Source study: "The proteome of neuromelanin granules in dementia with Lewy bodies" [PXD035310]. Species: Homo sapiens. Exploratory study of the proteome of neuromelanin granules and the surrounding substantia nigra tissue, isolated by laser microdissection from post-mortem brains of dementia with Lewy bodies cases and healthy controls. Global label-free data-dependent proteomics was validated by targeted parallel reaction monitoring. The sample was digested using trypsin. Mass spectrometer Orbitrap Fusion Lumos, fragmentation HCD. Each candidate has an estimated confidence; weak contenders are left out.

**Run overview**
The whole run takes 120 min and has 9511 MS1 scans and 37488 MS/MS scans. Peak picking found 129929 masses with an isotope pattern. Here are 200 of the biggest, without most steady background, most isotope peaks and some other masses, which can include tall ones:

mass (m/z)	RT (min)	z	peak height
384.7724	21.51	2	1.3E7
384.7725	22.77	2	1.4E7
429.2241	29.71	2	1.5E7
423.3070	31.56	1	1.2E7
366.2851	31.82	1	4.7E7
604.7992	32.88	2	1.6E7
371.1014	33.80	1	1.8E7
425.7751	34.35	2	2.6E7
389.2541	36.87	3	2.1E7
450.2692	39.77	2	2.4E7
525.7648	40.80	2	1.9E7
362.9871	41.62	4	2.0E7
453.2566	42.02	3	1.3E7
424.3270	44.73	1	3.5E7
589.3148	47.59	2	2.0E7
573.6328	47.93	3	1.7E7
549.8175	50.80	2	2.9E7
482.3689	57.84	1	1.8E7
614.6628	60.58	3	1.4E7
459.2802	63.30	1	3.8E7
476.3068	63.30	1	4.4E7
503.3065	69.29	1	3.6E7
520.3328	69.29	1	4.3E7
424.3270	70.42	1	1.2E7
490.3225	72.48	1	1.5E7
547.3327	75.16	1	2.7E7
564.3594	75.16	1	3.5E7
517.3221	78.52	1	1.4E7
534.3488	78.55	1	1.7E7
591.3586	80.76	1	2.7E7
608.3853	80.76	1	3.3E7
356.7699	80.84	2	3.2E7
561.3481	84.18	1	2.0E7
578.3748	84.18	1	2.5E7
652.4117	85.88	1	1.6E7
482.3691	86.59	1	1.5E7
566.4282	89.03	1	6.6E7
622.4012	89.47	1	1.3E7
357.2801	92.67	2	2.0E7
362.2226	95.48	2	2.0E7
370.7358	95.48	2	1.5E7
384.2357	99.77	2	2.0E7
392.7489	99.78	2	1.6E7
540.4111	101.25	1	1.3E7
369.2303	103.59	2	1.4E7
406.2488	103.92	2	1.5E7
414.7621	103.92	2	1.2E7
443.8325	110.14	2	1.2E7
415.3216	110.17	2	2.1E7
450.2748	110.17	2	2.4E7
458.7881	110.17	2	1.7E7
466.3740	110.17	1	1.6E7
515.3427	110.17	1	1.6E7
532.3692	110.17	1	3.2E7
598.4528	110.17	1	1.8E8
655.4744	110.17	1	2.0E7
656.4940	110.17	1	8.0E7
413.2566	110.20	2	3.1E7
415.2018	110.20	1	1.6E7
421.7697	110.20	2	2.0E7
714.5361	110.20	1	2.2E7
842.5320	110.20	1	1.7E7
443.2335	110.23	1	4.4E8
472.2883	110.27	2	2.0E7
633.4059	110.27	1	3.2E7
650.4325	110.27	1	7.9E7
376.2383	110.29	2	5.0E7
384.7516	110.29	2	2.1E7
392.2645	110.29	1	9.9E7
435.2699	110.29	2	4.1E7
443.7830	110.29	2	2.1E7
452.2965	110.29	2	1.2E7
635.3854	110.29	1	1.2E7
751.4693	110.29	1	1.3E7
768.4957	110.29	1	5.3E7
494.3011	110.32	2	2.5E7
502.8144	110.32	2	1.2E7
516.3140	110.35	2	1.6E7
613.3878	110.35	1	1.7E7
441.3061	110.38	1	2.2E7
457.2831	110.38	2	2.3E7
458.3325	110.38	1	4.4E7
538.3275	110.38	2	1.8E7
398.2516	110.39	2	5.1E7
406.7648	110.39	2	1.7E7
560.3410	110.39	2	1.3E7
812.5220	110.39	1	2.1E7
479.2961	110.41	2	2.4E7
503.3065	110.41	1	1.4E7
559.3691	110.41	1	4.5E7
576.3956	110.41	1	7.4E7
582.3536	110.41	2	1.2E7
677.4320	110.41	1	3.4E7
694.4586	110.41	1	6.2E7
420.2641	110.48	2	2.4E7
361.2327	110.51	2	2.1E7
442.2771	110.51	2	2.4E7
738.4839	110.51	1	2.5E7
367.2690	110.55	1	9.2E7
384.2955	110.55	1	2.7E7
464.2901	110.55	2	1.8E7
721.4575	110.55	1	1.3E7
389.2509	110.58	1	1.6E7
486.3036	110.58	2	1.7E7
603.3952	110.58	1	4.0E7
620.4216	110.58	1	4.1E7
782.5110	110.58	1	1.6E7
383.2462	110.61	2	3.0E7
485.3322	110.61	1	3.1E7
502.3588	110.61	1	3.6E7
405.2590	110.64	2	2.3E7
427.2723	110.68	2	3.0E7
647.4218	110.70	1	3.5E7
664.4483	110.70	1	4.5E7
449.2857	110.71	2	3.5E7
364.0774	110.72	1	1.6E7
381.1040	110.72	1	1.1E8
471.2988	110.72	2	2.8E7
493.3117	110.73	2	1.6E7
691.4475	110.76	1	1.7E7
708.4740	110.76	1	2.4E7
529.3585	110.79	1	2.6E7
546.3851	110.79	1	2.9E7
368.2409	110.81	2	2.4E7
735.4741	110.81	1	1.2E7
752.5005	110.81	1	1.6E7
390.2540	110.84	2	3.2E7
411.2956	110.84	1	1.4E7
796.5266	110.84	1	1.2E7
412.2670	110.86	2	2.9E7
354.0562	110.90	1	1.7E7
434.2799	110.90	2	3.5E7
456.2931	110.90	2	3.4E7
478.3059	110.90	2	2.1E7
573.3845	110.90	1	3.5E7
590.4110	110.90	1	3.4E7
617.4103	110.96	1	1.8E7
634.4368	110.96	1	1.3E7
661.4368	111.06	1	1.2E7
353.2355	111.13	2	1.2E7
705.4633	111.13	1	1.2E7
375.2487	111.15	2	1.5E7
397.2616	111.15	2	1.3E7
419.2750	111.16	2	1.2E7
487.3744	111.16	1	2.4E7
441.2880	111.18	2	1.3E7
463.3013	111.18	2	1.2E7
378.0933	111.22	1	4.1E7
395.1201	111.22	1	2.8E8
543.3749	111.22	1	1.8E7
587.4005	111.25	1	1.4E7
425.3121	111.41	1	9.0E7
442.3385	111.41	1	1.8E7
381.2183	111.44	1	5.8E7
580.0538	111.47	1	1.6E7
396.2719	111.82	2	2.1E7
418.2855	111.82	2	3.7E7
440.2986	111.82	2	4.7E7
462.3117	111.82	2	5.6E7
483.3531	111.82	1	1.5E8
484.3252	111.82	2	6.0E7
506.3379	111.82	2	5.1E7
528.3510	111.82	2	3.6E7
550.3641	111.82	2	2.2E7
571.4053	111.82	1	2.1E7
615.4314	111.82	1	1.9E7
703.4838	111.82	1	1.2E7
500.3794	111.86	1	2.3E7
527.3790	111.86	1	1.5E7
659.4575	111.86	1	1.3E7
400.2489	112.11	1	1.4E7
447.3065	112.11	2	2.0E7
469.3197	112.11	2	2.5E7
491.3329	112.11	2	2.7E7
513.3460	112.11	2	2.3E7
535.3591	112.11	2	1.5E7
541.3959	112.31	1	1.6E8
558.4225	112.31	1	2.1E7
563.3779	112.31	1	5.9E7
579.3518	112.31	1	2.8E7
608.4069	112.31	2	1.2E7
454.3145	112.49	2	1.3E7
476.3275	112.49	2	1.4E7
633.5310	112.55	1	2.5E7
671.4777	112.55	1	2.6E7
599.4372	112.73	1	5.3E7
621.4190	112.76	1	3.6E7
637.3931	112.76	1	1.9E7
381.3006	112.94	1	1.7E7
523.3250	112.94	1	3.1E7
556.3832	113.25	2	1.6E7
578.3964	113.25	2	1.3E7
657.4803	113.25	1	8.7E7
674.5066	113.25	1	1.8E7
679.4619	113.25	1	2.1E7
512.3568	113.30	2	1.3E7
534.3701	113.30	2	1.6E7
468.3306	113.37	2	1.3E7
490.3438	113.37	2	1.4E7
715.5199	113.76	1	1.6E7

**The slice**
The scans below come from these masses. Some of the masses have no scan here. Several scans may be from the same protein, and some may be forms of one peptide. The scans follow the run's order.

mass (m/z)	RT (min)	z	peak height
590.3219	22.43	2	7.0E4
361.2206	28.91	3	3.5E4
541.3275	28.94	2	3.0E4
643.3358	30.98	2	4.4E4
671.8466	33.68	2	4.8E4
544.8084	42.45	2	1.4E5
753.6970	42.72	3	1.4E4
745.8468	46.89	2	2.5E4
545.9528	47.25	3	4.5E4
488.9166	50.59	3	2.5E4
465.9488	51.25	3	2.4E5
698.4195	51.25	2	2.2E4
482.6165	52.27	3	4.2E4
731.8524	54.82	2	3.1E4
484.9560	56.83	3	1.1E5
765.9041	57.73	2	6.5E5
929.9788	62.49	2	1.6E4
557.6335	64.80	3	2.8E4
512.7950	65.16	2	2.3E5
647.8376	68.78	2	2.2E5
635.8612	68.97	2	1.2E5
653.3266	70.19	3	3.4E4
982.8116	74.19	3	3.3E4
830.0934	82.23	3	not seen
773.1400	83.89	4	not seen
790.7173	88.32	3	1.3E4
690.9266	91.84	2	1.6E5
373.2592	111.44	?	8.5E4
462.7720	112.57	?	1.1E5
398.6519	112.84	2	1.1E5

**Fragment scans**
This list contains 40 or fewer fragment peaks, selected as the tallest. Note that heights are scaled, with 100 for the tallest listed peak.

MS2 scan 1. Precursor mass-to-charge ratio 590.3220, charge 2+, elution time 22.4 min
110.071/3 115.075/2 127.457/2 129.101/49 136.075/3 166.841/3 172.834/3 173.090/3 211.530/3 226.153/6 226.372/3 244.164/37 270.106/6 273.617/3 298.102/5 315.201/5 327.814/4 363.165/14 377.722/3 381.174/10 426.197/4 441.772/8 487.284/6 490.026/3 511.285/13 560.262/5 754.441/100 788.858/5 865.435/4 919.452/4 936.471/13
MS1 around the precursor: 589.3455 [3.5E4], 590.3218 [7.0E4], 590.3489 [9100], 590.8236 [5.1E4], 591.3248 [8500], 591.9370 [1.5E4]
Best hit: (cam)-PEPTKSAPAPK (prob. 0.40)
Peak annotations: 129.101 is y1-H2O, 226.153 is y2-H2O, 244.164 is y2, 315.201 is y3, 363.165 is b3-H2O, 381.174 is b3, 865.435 is b8, 919.452 is b9-NH3, 936.471 is b9

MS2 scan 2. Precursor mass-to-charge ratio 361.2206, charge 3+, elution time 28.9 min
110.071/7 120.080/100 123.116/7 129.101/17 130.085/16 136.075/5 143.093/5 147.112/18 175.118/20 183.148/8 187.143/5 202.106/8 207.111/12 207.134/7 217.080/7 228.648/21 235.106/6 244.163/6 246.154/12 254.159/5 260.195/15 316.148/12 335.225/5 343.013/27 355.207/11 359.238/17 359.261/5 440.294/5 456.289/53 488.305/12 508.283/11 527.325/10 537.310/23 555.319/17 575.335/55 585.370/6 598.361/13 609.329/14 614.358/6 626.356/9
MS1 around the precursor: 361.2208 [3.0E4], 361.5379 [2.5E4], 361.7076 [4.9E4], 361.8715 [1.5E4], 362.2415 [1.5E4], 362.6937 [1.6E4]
Best hit: RPTLSAPLAR (prob. 0.99)
Peak annotations: 175.118 is y1, 228.648 is y4^2+, 246.154 is y2, 254.159 is b2, 355.207 is b3, 359.238 is y3, 456.289 is y4, 527.325 is y5, 537.310 is b5-H2O, 555.319 is b5, 598.361 is a6, 609.329 is b6-NH3, 614.358 is y6, 626.356 is b6

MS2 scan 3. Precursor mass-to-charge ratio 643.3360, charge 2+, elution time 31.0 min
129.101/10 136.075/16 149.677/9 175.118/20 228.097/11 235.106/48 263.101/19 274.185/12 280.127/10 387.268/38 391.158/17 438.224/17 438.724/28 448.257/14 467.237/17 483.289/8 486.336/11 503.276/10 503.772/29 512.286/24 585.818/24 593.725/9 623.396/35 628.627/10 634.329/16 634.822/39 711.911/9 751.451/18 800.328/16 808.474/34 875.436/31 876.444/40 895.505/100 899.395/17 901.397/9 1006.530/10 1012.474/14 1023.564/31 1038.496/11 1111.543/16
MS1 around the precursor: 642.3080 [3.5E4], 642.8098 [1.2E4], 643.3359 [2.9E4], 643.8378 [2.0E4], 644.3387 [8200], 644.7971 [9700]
Best hit: DFQSGQHVIVR (prob. 0.99)
Peak annotations: 175.118 is y1, 235.106 is a2, 263.101 is b2, 274.185 is y2, 387.268 is y3, 391.158 is b3, 448.257 is y8^2+, 486.336 is y4, 503.276 is y9-H2O^2+, 503.772 is y9-NH3^2+, 512.286 is y9^2+, 585.818 is y10^2+, 623.396 is y5, 634.329 is p-H2O^2+, 634.822 is p-NH3^2+, 751.451 is y6, 800.328 is b7, 808.474 is y7, 895.505 is y8, 899.395 is b8, 1006.530 is y9-NH3, 1012.474 is b9, 1023.564 is y9, 1111.543 is b10

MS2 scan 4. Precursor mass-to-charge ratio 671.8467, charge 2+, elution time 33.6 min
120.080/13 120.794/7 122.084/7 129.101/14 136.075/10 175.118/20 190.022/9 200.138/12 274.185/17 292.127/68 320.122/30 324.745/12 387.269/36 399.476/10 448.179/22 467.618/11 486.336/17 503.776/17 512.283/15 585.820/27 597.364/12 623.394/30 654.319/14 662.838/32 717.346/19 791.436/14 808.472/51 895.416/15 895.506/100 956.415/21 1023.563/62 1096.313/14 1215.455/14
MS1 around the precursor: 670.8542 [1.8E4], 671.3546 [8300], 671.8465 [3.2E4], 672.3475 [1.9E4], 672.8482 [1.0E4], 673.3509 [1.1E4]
Compared with scan 3, this peptide measures about 57.02 Da heavier. Shared peaks include scan 3's y3, y4, y5, y7, y8, y9, y9^2+ and y10^2+. Shifted by that mass: scan 3's b2 to 320.122, b3 to 448.179, b8 to 956.415.
Best hit: (cam)-DFQSGQHVIVR (prob. 0.80); alternatively D(cam)FQSGQHVIVR (prob. 0.05)
Peak annotations (best match): 120.080 is imm. F, 175.118 is y1, 274.185 is y2, 292.127 is a2, 320.122 is b2, 387.269 is y3, 448.179 is b3, 486.336 is y4, 503.776 is y9-NH3^2+, 512.283 is y9^2+, 585.820 is y10^2+, 623.394 is y5, 662.838 is p-H2O^2+, 808.472 is y7, 895.506 is y8, 956.415 is b8, 1023.563 is y9

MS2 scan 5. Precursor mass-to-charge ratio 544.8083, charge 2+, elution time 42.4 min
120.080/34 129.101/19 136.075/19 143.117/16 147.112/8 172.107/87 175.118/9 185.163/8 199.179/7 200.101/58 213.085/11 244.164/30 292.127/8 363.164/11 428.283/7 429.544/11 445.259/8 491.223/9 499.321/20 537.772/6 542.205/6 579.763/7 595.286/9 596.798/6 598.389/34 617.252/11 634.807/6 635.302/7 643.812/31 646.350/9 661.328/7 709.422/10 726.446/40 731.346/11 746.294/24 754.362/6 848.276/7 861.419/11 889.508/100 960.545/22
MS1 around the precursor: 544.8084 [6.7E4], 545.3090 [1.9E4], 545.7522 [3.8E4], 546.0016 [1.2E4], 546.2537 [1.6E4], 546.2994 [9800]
Best hit: (cam)-AAYQVAALPK (prob. 0.85)
Peak annotations: 129.101 is y1-H2O, 136.075 is imm. Y, 147.112 is y1, 172.107 is a2, 200.101 is b2, 244.164 is y2, 292.127 is internal-YQ, 363.164 is b3, 428.283 is y4, 445.259 is y8^2+, 491.223 is b4, 499.321 is y5, 598.389 is y6, 661.328 is b6, 709.422 is y7-NH3, 726.446 is y7, 889.508 is y8, 960.545 is y9

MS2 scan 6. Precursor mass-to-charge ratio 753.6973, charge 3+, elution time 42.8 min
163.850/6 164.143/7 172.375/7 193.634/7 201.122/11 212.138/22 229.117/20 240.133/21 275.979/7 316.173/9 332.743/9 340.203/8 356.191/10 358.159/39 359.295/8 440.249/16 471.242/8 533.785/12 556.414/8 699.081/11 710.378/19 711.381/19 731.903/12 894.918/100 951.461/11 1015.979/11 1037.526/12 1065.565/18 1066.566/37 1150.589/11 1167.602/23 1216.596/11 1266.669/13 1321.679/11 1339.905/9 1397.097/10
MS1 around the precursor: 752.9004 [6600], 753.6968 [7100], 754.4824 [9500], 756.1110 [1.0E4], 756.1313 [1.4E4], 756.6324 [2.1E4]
Best hit: VEELPGDSGVEFTH(cam)DESVKK (prob. 0.15); alternatively VEELPGDSGVEFTHDESVK(cam)K (prob. 0.05); alternatively VEELPGD(cam)SGVEFTHDESVKK (prob. 0.05)
Peak annotations (best match): 201.122 is a2, 229.117 is b2, 358.159 is b3, 471.242 is b4, 894.918 is y16^2+, 951.461 is y17^2+, 1015.979 is y18^2+

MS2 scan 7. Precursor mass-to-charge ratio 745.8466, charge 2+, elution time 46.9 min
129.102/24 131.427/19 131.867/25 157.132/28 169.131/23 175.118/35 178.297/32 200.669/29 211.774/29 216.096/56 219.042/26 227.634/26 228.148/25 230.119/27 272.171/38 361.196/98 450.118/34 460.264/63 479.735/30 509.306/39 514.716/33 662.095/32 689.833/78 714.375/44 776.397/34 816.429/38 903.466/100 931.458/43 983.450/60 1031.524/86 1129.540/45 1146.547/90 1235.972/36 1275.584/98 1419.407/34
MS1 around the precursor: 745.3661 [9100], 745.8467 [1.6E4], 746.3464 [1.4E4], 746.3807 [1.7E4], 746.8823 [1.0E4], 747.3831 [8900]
Best hit: TNEDQSDQLVWR (prob. 0.99)
Peak annotations: 175.118 is y1, 216.096 is b2, 361.196 is y2, 460.264 is y3, 816.429 is y6, 903.466 is y7, 1031.524 is y8, 1146.547 is y9, 1275.584 is y10

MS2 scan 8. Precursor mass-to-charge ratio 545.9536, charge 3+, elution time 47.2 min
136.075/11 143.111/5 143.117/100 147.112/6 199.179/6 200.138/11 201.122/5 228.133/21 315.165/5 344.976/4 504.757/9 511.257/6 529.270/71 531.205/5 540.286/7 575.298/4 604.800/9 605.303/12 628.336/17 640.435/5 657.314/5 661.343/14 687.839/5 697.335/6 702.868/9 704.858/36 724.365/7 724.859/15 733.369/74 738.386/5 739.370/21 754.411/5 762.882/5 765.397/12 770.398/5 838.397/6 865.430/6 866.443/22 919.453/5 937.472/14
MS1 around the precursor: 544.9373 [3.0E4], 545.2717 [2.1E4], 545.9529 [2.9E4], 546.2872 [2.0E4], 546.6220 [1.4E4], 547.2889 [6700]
Best hit: (cam)-IGSLDNITHVPGGGNK (prob. 0.85)
Peak annotations: 143.117 is a1, 147.112 is y1, 200.138 is a2, 201.122 is internal-SL, 228.133 is b2, 315.165 is b3, 504.757 is b9^2+, 529.270 is y6, 604.800 is y12^2+, 605.303 is y12^2+ isotope, 628.336 is y7, 657.314 is b6, 661.343 is y13^2+, 704.858 is y14^2+, 724.365 is y15-H2O^2+, 724.859 is y15-NH3^2+, 733.369 is y15^2+, 765.397 is y8, 770.398 is b7, 866.443 is y9

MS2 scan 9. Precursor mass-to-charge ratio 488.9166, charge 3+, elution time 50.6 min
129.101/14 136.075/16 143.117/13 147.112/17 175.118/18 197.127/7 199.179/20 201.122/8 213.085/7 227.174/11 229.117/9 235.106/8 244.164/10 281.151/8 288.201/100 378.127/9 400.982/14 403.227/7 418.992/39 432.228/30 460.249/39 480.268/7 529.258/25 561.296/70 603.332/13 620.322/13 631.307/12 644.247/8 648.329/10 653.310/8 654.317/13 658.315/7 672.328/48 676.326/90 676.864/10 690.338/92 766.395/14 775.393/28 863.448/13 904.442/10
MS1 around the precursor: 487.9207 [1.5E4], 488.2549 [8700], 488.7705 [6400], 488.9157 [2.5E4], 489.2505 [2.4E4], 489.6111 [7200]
Best hit: KLDD(cam)FVETGDIR (prob. 0.25); alternatively KLD(cam)DFVETGDIR (prob. 0.25); alternatively (cam)-KLDDFVETGDIR (prob. 0.10)
Peak annotations (best match): 175.118 is y1, 201.122 is internal-LD-CO, 229.117 is internal-LD, 281.151 is y5^2+, 288.201 is y2, 403.227 is y3, 460.249 is y4, 529.258 is b4, 561.296 is y5, 648.329 is a5, 658.315 is b5-H2O, 672.328 is y6-H2O, 676.326 is b5, 690.338 is y6, 775.393 is b6, 904.442 is b7

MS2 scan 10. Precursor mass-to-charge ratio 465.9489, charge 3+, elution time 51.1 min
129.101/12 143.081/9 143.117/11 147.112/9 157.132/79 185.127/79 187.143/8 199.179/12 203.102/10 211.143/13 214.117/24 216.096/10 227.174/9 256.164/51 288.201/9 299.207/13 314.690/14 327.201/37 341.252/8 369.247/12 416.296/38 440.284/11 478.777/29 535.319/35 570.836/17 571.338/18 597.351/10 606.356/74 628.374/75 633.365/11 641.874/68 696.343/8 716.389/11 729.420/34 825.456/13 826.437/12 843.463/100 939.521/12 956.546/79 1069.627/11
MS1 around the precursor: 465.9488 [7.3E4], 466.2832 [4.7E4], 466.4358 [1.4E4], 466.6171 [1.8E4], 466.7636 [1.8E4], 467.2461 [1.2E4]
Best hit: IAAAILNTPDLRK (prob. 0.99)
Peak annotations: 129.101 is y1-H2O, 143.081 is internal-AA, 147.112 is y1, 157.132 is a2, 185.127 is b2, 199.179 is internal-IL-CO, 214.117 is internal-AAA, 216.096 is internal-NT, 227.174 is internal-IL, 256.164 is b3, 299.207 is a4, 314.690 is y5^2+, 327.201 is b4, 369.247 is internal-AAIL, 416.296 is y3, 440.284 is b5, 478.777 is y8^2+, 535.319 is y9^2+, 570.836 is y10^2+, 571.338 is y10^2+ isotope, 597.351 is y11-H2O^2+, 606.356 is y11^2+, 628.374 is y5, 633.365 is y12-NH3^2+, 641.874 is y12^2+, 729.420 is y6, 825.456 is y7-H2O, 826.437 is y7-NH3, 843.463 is y7, 939.521 is y8-NH3, 956.546 is y8, 1069.627 is y9

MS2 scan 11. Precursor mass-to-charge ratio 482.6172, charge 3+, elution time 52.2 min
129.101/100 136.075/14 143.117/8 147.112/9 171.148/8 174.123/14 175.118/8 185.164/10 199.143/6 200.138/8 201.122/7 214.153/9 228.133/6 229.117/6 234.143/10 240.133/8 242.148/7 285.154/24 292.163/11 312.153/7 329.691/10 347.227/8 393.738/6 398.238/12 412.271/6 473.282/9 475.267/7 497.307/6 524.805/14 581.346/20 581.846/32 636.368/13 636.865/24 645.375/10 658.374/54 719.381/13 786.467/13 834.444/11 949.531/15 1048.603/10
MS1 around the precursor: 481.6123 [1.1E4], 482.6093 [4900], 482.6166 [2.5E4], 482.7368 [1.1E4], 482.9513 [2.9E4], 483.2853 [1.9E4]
Best hit: (cam)-VQIVYKPVDLSK (prob. 0.85)
Peak annotations: 129.101 is a1, 136.075 is imm. Y, 147.112 is y1, 201.122 is internal-LS, 214.153 is internal-QI-CO, 229.117 is internal-DL, 234.143 is y2, 242.148 is internal-QI, 285.154 is b2, 292.163 is internal-YK, 312.153 is internal-PVD, 329.691 is y6^2+, 347.227 is y3, 393.738 is y7^2+, 398.238 is b3, 475.267 is y8^2+, 497.307 is b4, 524.805 is y9^2+, 581.346 is y10^2+, 636.368 is y11-H2O^2+, 636.865 is y11-NH3^2+, 645.375 is y11^2+, 658.374 is y6, 786.467 is y7, 949.531 is y8, 1048.603 is y9

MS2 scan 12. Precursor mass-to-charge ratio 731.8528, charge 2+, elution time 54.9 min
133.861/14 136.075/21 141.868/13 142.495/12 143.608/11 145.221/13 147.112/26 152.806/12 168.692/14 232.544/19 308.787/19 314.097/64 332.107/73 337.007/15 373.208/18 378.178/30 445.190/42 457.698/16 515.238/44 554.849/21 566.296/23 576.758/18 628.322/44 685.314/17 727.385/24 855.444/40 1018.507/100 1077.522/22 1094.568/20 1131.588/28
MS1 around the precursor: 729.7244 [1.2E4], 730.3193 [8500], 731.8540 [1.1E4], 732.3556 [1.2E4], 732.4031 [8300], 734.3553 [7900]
Best hit: DSELYQVLHAC(cam)K (prob. 0.99)
Peak annotations: 136.075 is imm. Y, 147.112 is y1, 314.097 is b3-H2O, 332.107 is b3, 378.178 is y3, 445.190 is b4, 515.238 is y4, 566.296 is y9^2+, 628.322 is y5, 727.385 is y6, 855.444 is y7, 1018.507 is y8, 1131.588 is y9

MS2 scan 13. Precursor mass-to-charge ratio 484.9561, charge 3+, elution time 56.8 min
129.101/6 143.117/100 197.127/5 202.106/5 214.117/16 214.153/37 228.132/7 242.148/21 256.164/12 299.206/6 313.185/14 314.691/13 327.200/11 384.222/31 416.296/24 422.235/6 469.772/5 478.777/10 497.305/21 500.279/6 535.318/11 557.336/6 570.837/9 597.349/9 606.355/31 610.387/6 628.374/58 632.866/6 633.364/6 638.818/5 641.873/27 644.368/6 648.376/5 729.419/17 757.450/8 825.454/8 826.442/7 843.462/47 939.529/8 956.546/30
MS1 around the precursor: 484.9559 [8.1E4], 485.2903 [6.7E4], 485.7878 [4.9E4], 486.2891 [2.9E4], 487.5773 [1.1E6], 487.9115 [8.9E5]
Relative to scan 10, this peptide measures about 57.02 Da heavier. The peaks in common include scan 10's y6, y7, y8, y8^2+, y9^2+, y10^2+, y11^2+ and y12^2+. Moved by the same mass: scan 10's b2 to 242.148, b3 to 313.185, b4 to 384.222, b5 to 497.305.
Best hit: (cam)-IAAAILNTPDLRK (prob. 0.90)
Peak annotations: 129.101 is y1-H2O, 143.117 is a1, 214.117 is internal-AAA, 214.153 is a2, 228.132 is internal-LN, 242.148 is b2, 256.164 is internal-AAI, 313.185 is b3, 314.691 is y5^2+, 327.200 is internal-AAAI, 384.222 is b4, 416.296 is y3, 422.235 is y7^2+, 469.772 is y8-H2O^2+, 478.777 is y8^2+, 497.305 is b5, 535.318 is y9^2+, 570.837 is y10^2+, 597.349 is y11-H2O^2+, 606.355 is y11^2+, 610.387 is b6, 628.374 is y5, 632.866 is y12-H2O^2+, 633.364 is y12-NH3^2+, 641.873 is y12^2+, 729.419 is y6, 825.454 is y7-H2O, 826.442 is y7-NH3, 843.462 is y7, 956.546 is y8

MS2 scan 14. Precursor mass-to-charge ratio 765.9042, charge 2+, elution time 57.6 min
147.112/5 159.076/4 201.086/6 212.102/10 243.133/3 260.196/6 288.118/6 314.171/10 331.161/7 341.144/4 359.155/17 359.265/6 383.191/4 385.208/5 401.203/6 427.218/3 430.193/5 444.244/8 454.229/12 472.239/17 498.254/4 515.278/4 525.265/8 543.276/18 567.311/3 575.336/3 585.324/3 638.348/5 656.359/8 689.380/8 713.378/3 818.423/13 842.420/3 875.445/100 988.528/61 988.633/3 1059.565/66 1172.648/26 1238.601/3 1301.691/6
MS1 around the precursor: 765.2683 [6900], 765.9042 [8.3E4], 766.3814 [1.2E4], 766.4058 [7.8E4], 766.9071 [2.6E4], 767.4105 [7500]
Best hit: ASAELALGENSEVLK (prob. 0.99)
Peak annotations: 147.112 is y1, 159.076 is b2, 201.086 is internal-AE, 212.102 is b3-H2O, 243.133 is internal-EL, 260.196 is y2, 288.118 is internal-SAE, 314.171 is internal-AEL, 331.161 is a4, 341.144 is b4-H2O, 359.155 is b4, 359.265 is y3, 385.208 is internal-AELA, 401.203 is y7-NH3^2+, 430.193 is internal-NSEV, 444.244 is a5, 454.229 is b5-H2O, 472.239 is b5, 515.278 is a6, 525.265 is b6-H2O, 543.276 is b6, 575.336 is y5, 638.348 is b7-H2O, 656.359 is b7, 689.380 is y6, 713.378 is b8, 818.423 is y7, 842.420 is b9, 875.445 is y8, 988.528 is y9, 1059.565 is y10, 1172.648 is y11, 1301.691 is y12

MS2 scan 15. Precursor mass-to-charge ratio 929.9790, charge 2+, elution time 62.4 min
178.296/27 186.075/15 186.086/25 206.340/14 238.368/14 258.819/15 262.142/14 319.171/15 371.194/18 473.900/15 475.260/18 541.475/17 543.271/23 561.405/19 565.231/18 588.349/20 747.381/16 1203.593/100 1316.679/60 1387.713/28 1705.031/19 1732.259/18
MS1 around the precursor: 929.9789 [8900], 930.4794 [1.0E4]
Best hit: ASAELALGENSEVLK(fo)SGR (prob. 0.40)
Peak annotations: 319.171 is y3, 371.194 is internal-ALGE, 475.260 is y4, 543.271 is b6, 588.349 is y5, 1203.593 is y11, 1316.679 is y12, 1387.713 is y13

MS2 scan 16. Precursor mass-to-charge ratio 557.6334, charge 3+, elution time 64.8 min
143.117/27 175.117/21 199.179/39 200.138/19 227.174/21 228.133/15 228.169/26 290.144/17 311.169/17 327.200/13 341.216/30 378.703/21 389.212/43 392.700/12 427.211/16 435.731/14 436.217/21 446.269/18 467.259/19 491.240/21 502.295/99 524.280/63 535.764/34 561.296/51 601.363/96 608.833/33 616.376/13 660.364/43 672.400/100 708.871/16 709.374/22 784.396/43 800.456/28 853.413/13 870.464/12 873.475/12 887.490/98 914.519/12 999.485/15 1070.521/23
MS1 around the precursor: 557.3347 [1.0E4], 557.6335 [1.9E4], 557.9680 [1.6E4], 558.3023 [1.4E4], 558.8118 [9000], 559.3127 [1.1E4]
Best hit: (cam)-APGAIGPYSQAVLVDR (prob. 0.60)
Peak annotations: 175.117 is y1, 290.144 is y2, 389.212 is y3, 435.731 is y8-NH3^2+, 467.259 is b5, 502.295 is y4, 524.280 is b6, 601.363 is y5, 672.400 is y6, 784.396 is b8, 800.456 is y7, 853.413 is b9-H2O, 870.464 is y8-NH3, 887.490 is y8, 999.485 is b10, 1070.521 is b11

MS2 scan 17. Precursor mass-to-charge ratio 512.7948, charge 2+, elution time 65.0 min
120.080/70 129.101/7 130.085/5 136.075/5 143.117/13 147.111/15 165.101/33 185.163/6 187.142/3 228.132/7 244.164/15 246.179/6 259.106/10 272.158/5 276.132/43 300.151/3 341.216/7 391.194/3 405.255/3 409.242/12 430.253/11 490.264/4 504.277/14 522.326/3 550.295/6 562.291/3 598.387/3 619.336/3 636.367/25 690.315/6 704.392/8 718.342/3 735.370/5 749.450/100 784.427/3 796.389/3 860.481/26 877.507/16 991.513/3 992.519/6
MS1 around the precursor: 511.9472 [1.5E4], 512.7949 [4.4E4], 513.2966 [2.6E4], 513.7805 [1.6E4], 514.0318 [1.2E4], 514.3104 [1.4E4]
Best hit: FQINIYVK (prob. 0.99)
Peak annotations: 120.080 is imm. F, 129.101 is y1-H2O, 130.085 is y1-NH3, 136.075 is imm. Y, 147.111 is y1, 228.132 is internal-IN, 246.179 is y2, 259.106 is b2-NH3, 276.132 is b2, 341.216 is internal-INI, 391.194 is internal-NIY, 409.242 is y3, 490.264 is internal-NIYV, 504.277 is p-NH3^2+, 522.326 is y4, 619.336 is y5-NH3, 636.367 is y5, 749.450 is y6, 860.481 is y7-NH3, 877.507 is y7

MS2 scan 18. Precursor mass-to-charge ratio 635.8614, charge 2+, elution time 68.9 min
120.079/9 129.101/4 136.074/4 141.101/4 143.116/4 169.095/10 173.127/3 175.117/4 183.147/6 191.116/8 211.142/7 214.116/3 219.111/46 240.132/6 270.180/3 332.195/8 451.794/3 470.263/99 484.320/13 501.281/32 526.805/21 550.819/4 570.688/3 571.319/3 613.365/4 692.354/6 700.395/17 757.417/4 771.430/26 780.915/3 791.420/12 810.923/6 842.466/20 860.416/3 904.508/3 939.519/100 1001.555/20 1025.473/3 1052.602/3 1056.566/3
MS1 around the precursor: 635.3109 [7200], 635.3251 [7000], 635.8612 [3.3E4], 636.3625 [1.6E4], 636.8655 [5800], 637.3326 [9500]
Best hit: FALPAASEPVIR (prob. 0.99)
Peak annotations: 120.079 is imm. F, 141.101 is internal-PA-CO, 169.095 is internal-PA, 175.117 is y1, 183.147 is internal-LP-CO, 191.116 is a2, 211.142 is internal-LP, 219.111 is b2, 240.132 is internal-PAA, 332.195 is b3, 470.263 is y9^2+, 484.320 is y4, 526.805 is y10^2+, 571.319 is b6, 613.365 is y5, 700.395 is y6, 771.430 is y7, 842.466 is y8, 939.519 is y9, 1052.602 is y10

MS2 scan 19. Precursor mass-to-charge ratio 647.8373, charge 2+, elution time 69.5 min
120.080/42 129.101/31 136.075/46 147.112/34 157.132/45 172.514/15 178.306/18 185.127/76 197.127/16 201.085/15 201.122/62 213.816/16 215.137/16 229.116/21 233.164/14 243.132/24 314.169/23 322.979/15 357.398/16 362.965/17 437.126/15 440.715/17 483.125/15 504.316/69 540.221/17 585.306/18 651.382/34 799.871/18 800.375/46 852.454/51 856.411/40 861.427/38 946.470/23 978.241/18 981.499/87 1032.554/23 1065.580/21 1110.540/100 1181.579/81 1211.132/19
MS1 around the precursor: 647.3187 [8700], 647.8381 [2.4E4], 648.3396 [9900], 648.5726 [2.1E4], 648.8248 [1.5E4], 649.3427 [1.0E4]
Best hit: IAEESNFPFIK (prob. 0.99)
Peak annotations: 120.080 is imm. F, 129.101 is y1-H2O, 147.112 is y1, 157.132 is a2, 185.127 is b2, 201.085 is internal-AE, 314.169 is b3, 504.316 is y4, 651.382 is y5, 852.454 is y7, 981.499 is y8, 1110.540 is y9, 1181.579 is y10

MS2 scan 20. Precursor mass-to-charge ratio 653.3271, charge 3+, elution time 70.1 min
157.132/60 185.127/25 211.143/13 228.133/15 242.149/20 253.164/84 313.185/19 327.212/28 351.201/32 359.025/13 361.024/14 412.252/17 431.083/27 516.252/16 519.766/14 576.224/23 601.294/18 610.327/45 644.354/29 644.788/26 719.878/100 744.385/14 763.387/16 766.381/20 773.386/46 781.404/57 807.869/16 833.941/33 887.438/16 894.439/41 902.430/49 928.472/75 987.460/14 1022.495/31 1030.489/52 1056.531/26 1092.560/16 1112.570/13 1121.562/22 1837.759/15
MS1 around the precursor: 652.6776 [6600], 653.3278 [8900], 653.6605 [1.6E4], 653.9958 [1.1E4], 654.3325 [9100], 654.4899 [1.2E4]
Best hit: (cam)-IRPGEYEQFESTIGFK (prob. 0.65)
Peak annotations: 327.212 is b2, 351.201 is y3, 519.766 is y9-H2O^2+, 576.224 is internal-PGEYE, 610.327 is b5, 763.387 is y7-H2O, 773.386 is b6, 781.404 is y7, 807.869 is y14-NH3^2+, 902.430 is b7, 928.472 is y8, 1030.489 is b8, 1056.531 is y9

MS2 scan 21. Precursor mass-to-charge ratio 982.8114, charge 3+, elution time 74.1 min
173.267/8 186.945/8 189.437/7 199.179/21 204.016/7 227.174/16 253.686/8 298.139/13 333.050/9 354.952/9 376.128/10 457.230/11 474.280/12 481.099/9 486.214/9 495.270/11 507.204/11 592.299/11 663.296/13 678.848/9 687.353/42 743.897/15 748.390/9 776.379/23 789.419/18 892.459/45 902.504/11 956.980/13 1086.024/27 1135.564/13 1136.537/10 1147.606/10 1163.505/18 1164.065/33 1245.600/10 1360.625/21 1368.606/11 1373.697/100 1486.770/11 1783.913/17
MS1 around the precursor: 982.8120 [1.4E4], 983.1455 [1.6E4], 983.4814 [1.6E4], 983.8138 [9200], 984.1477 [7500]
Best hit: LIDDYGVEEEPAELPEGTSLTVDNK(cam)R (prob. 0.70)
Peak annotations: 199.179 is a2, 227.174 is b2, 298.139 is internal-EPA, 457.230 is b4, 474.280 is y3, 495.270 is y8^2+, 507.204 is internal-IDDY, 678.848 is y12-NH3^2+, 687.353 is y12^2+, 743.897 is y13^2+, 748.390 is a7, 776.379 is b7, 789.419 is y6, 892.459 is y16^2+, 902.504 is y7, 956.980 is y17^2+, 1086.024 is y19^2+, 1135.564 is y20^2+, 1147.606 is y10, 1163.505 is b10, 1164.065 is y21^2+, 1245.600 is y22^2+, 1360.625 is y24^2+, 1373.697 is y12, 1486.770 is y13, 1783.913 is y16

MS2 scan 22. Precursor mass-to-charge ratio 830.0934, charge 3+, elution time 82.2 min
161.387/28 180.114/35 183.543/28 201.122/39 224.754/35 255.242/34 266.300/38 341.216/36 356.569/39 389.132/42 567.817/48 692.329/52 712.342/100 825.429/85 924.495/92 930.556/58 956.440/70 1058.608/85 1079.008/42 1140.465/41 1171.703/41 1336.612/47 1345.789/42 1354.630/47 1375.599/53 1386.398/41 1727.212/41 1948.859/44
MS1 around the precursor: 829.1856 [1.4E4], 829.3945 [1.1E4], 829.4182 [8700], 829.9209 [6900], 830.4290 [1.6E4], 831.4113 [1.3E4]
Best hit: EKIDPLEVEEGDPIVLPC(cam)NPPK (prob. 0.60)
Peak annotations: 341.216 is y3, 567.817 is y10^2+, 712.342 is y6, 825.429 is b7, 924.495 is b8, 1336.612 is b12-H2O, 1354.630 is b12

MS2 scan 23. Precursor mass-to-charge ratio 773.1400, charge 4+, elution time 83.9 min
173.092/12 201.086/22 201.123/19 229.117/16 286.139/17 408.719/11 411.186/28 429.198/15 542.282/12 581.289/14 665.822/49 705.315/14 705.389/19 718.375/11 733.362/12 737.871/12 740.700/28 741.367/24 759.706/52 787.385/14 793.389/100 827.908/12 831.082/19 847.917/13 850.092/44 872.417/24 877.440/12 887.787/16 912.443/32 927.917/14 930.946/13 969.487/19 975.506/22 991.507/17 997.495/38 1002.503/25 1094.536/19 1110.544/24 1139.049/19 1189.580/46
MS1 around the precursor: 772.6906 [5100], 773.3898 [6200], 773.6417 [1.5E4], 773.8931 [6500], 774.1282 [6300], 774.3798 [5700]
Best hit: EALDLGITGPEGIEISRPEELEAEATH(cam)R (prob. 0.30); alternatively EALDLGITGPEGIEISRPEELEAE(cam)ATHR (prob. 0.10)
Peak annotations (best match): 173.092 is a2, 201.086 is b2, 201.123 is internal-IS, 229.117 is internal-LD, 286.139 is internal-DLG, 411.186 is b4-H2O, 429.198 is b4, 542.282 is b5, 581.289 is b6-H2O, 740.700 is y19^3+, 741.367 is y6, 759.706 is y20^3+, 793.389 is y21^3+, 831.082 is y22^3+, 847.917 is y14^2+, 850.092 is y23^3+, 887.787 is y24^3+, 912.443 is y15^2+, 997.495 is y17^2+, 1110.544 is y19^2+, 1139.049 is y20^2+, 1189.580 is y21^2+

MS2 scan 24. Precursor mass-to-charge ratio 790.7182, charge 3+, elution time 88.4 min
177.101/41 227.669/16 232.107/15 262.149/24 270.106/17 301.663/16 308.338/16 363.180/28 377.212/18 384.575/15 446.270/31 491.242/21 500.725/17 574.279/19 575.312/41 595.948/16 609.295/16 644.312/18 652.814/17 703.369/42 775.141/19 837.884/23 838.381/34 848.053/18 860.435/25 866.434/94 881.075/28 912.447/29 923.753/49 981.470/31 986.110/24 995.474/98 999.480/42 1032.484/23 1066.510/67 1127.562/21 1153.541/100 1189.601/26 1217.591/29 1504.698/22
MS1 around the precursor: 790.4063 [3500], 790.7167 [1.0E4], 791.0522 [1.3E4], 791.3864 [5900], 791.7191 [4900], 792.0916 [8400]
Best hit: DPGERFPLSFASAEYQEALSR (prob. 0.99)
Peak annotations: 262.149 is y2, 270.106 is b3, 446.270 is y4, 491.242 is b9-H2O^2+, 575.312 is y5, 609.295 is b11^2+, 652.814 is b12^2+, 703.369 is y6, 866.434 is y7, 912.447 is b8, 981.470 is b9-H2O, 995.474 is y8, 999.480 is b9, 1066.510 is y9, 1153.541 is y10, 1217.591 is b11, 1504.698 is b14

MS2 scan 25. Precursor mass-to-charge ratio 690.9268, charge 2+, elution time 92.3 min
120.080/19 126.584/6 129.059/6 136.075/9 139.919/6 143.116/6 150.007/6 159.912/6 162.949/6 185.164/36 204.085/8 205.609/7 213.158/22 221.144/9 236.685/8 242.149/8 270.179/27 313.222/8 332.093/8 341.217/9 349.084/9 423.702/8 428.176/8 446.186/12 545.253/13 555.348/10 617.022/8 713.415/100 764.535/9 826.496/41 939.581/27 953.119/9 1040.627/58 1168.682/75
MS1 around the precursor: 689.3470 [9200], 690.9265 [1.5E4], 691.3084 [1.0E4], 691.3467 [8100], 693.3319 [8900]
Best hit: VLGATLLPDLIQK (prob. 0.99)
Peak annotations: 185.164 is a2, 213.158 is b2, 242.149 is internal-IQ, 270.179 is b3, 313.222 is a4, 341.217 is b4, 555.348 is b6, 713.415 is y6, 826.496 is y7, 939.581 is y8, 1040.627 is y9, 1168.682 is y11

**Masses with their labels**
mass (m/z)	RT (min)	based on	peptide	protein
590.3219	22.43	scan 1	(cam)-PEPTKSAPAPK (only a guess)	H2BC5, if the peptide is right
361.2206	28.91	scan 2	RPTLSAPLAR	DNM3
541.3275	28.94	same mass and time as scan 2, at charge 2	RPTLSAPLAR	DNM3
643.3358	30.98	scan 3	DFQSGQHVIVR	NSF
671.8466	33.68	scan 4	(cam)-DFQSGQHVIVR (site uncertain)	NSF
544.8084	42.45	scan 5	(cam)-AAYQVAALPK	RIDA
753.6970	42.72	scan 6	VEELPGDSGVEFTH(cam)DESVKK (only a guess)	FBXO2, if the peptide is right
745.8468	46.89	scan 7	TNEDQSDQLVWR	CPNE6
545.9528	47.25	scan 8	(cam)-IGSLDNITHVPGGGNK	MAPT
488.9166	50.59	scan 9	KLDD(cam)FVETGDIR (only a guess)	SCARB2, if the peptide is right
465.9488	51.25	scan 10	IAAAILNTPDLRK	GOT2
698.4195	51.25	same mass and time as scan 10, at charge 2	IAAAILNTPDLRK	GOT2
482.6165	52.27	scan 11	(cam)-VQIVYKPVDLSK	MAPT
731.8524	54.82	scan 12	DSELYQVLHAC(cam)K	DPYSL5
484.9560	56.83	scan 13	(cam)-IAAAILNTPDLRK	GOT2
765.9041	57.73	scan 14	ASAELALGENSEVLK	GOT2
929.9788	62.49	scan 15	ASAELALGENSEVLK(fo)SGR (only a guess)	GOT2, if the peptide is right
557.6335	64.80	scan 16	(cam)-APGAIGPYSQAVLVDR (uncertain)	RIDA, if the peptide is right
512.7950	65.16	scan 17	FQINIYVK	SCARB2
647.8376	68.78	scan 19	IAEESNFPFIK	NSF
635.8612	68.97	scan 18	FALPAASEPVIR	RTN4
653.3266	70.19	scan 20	(cam)-IRPGEYEQFESTIGFK (uncertain)	EPB41L1, if the peptide is right
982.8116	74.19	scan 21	LIDDYGVEEEPAELPEGTSLTVDNK(cam)R (uncertain)	PURA, if the peptide is right
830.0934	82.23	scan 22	EKIDPLEVEEGDPIVLPC(cam)NPPK (uncertain)	CHL1, if the peptide is right
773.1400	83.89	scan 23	EALDLGITGPEGIEISRPEELEAEATH(cam)R (only a guess)	DPYSL5, if the peptide is right
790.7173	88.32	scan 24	DPGERFPLSFASAEYQEALSR	GALNS
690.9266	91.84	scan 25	VLGATLLPDLIQK	NPEPPS
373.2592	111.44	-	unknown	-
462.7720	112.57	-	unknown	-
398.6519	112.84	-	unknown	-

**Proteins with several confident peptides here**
- Scans 3, 4 and 19: 2 peptides of Vesicle-fusing ATPase (NSF, P46459). These scans cover residues 28-38 and 556-566 of its 744 residues.
- Scans 8 and 11: 2 peptides of Microtubule-associated protein tau (MAPT, P10636). These scans cover residues 623-634 and 671-686 of its 758 residues.
- Scans 10, 13 and 14: 2 peptides of Aspartate aminotransferase, mitochondrial (GOT2, P00505). These scans cover residues 108-122 and 326-338 of its 430 residues. Scan 15 may belong here too.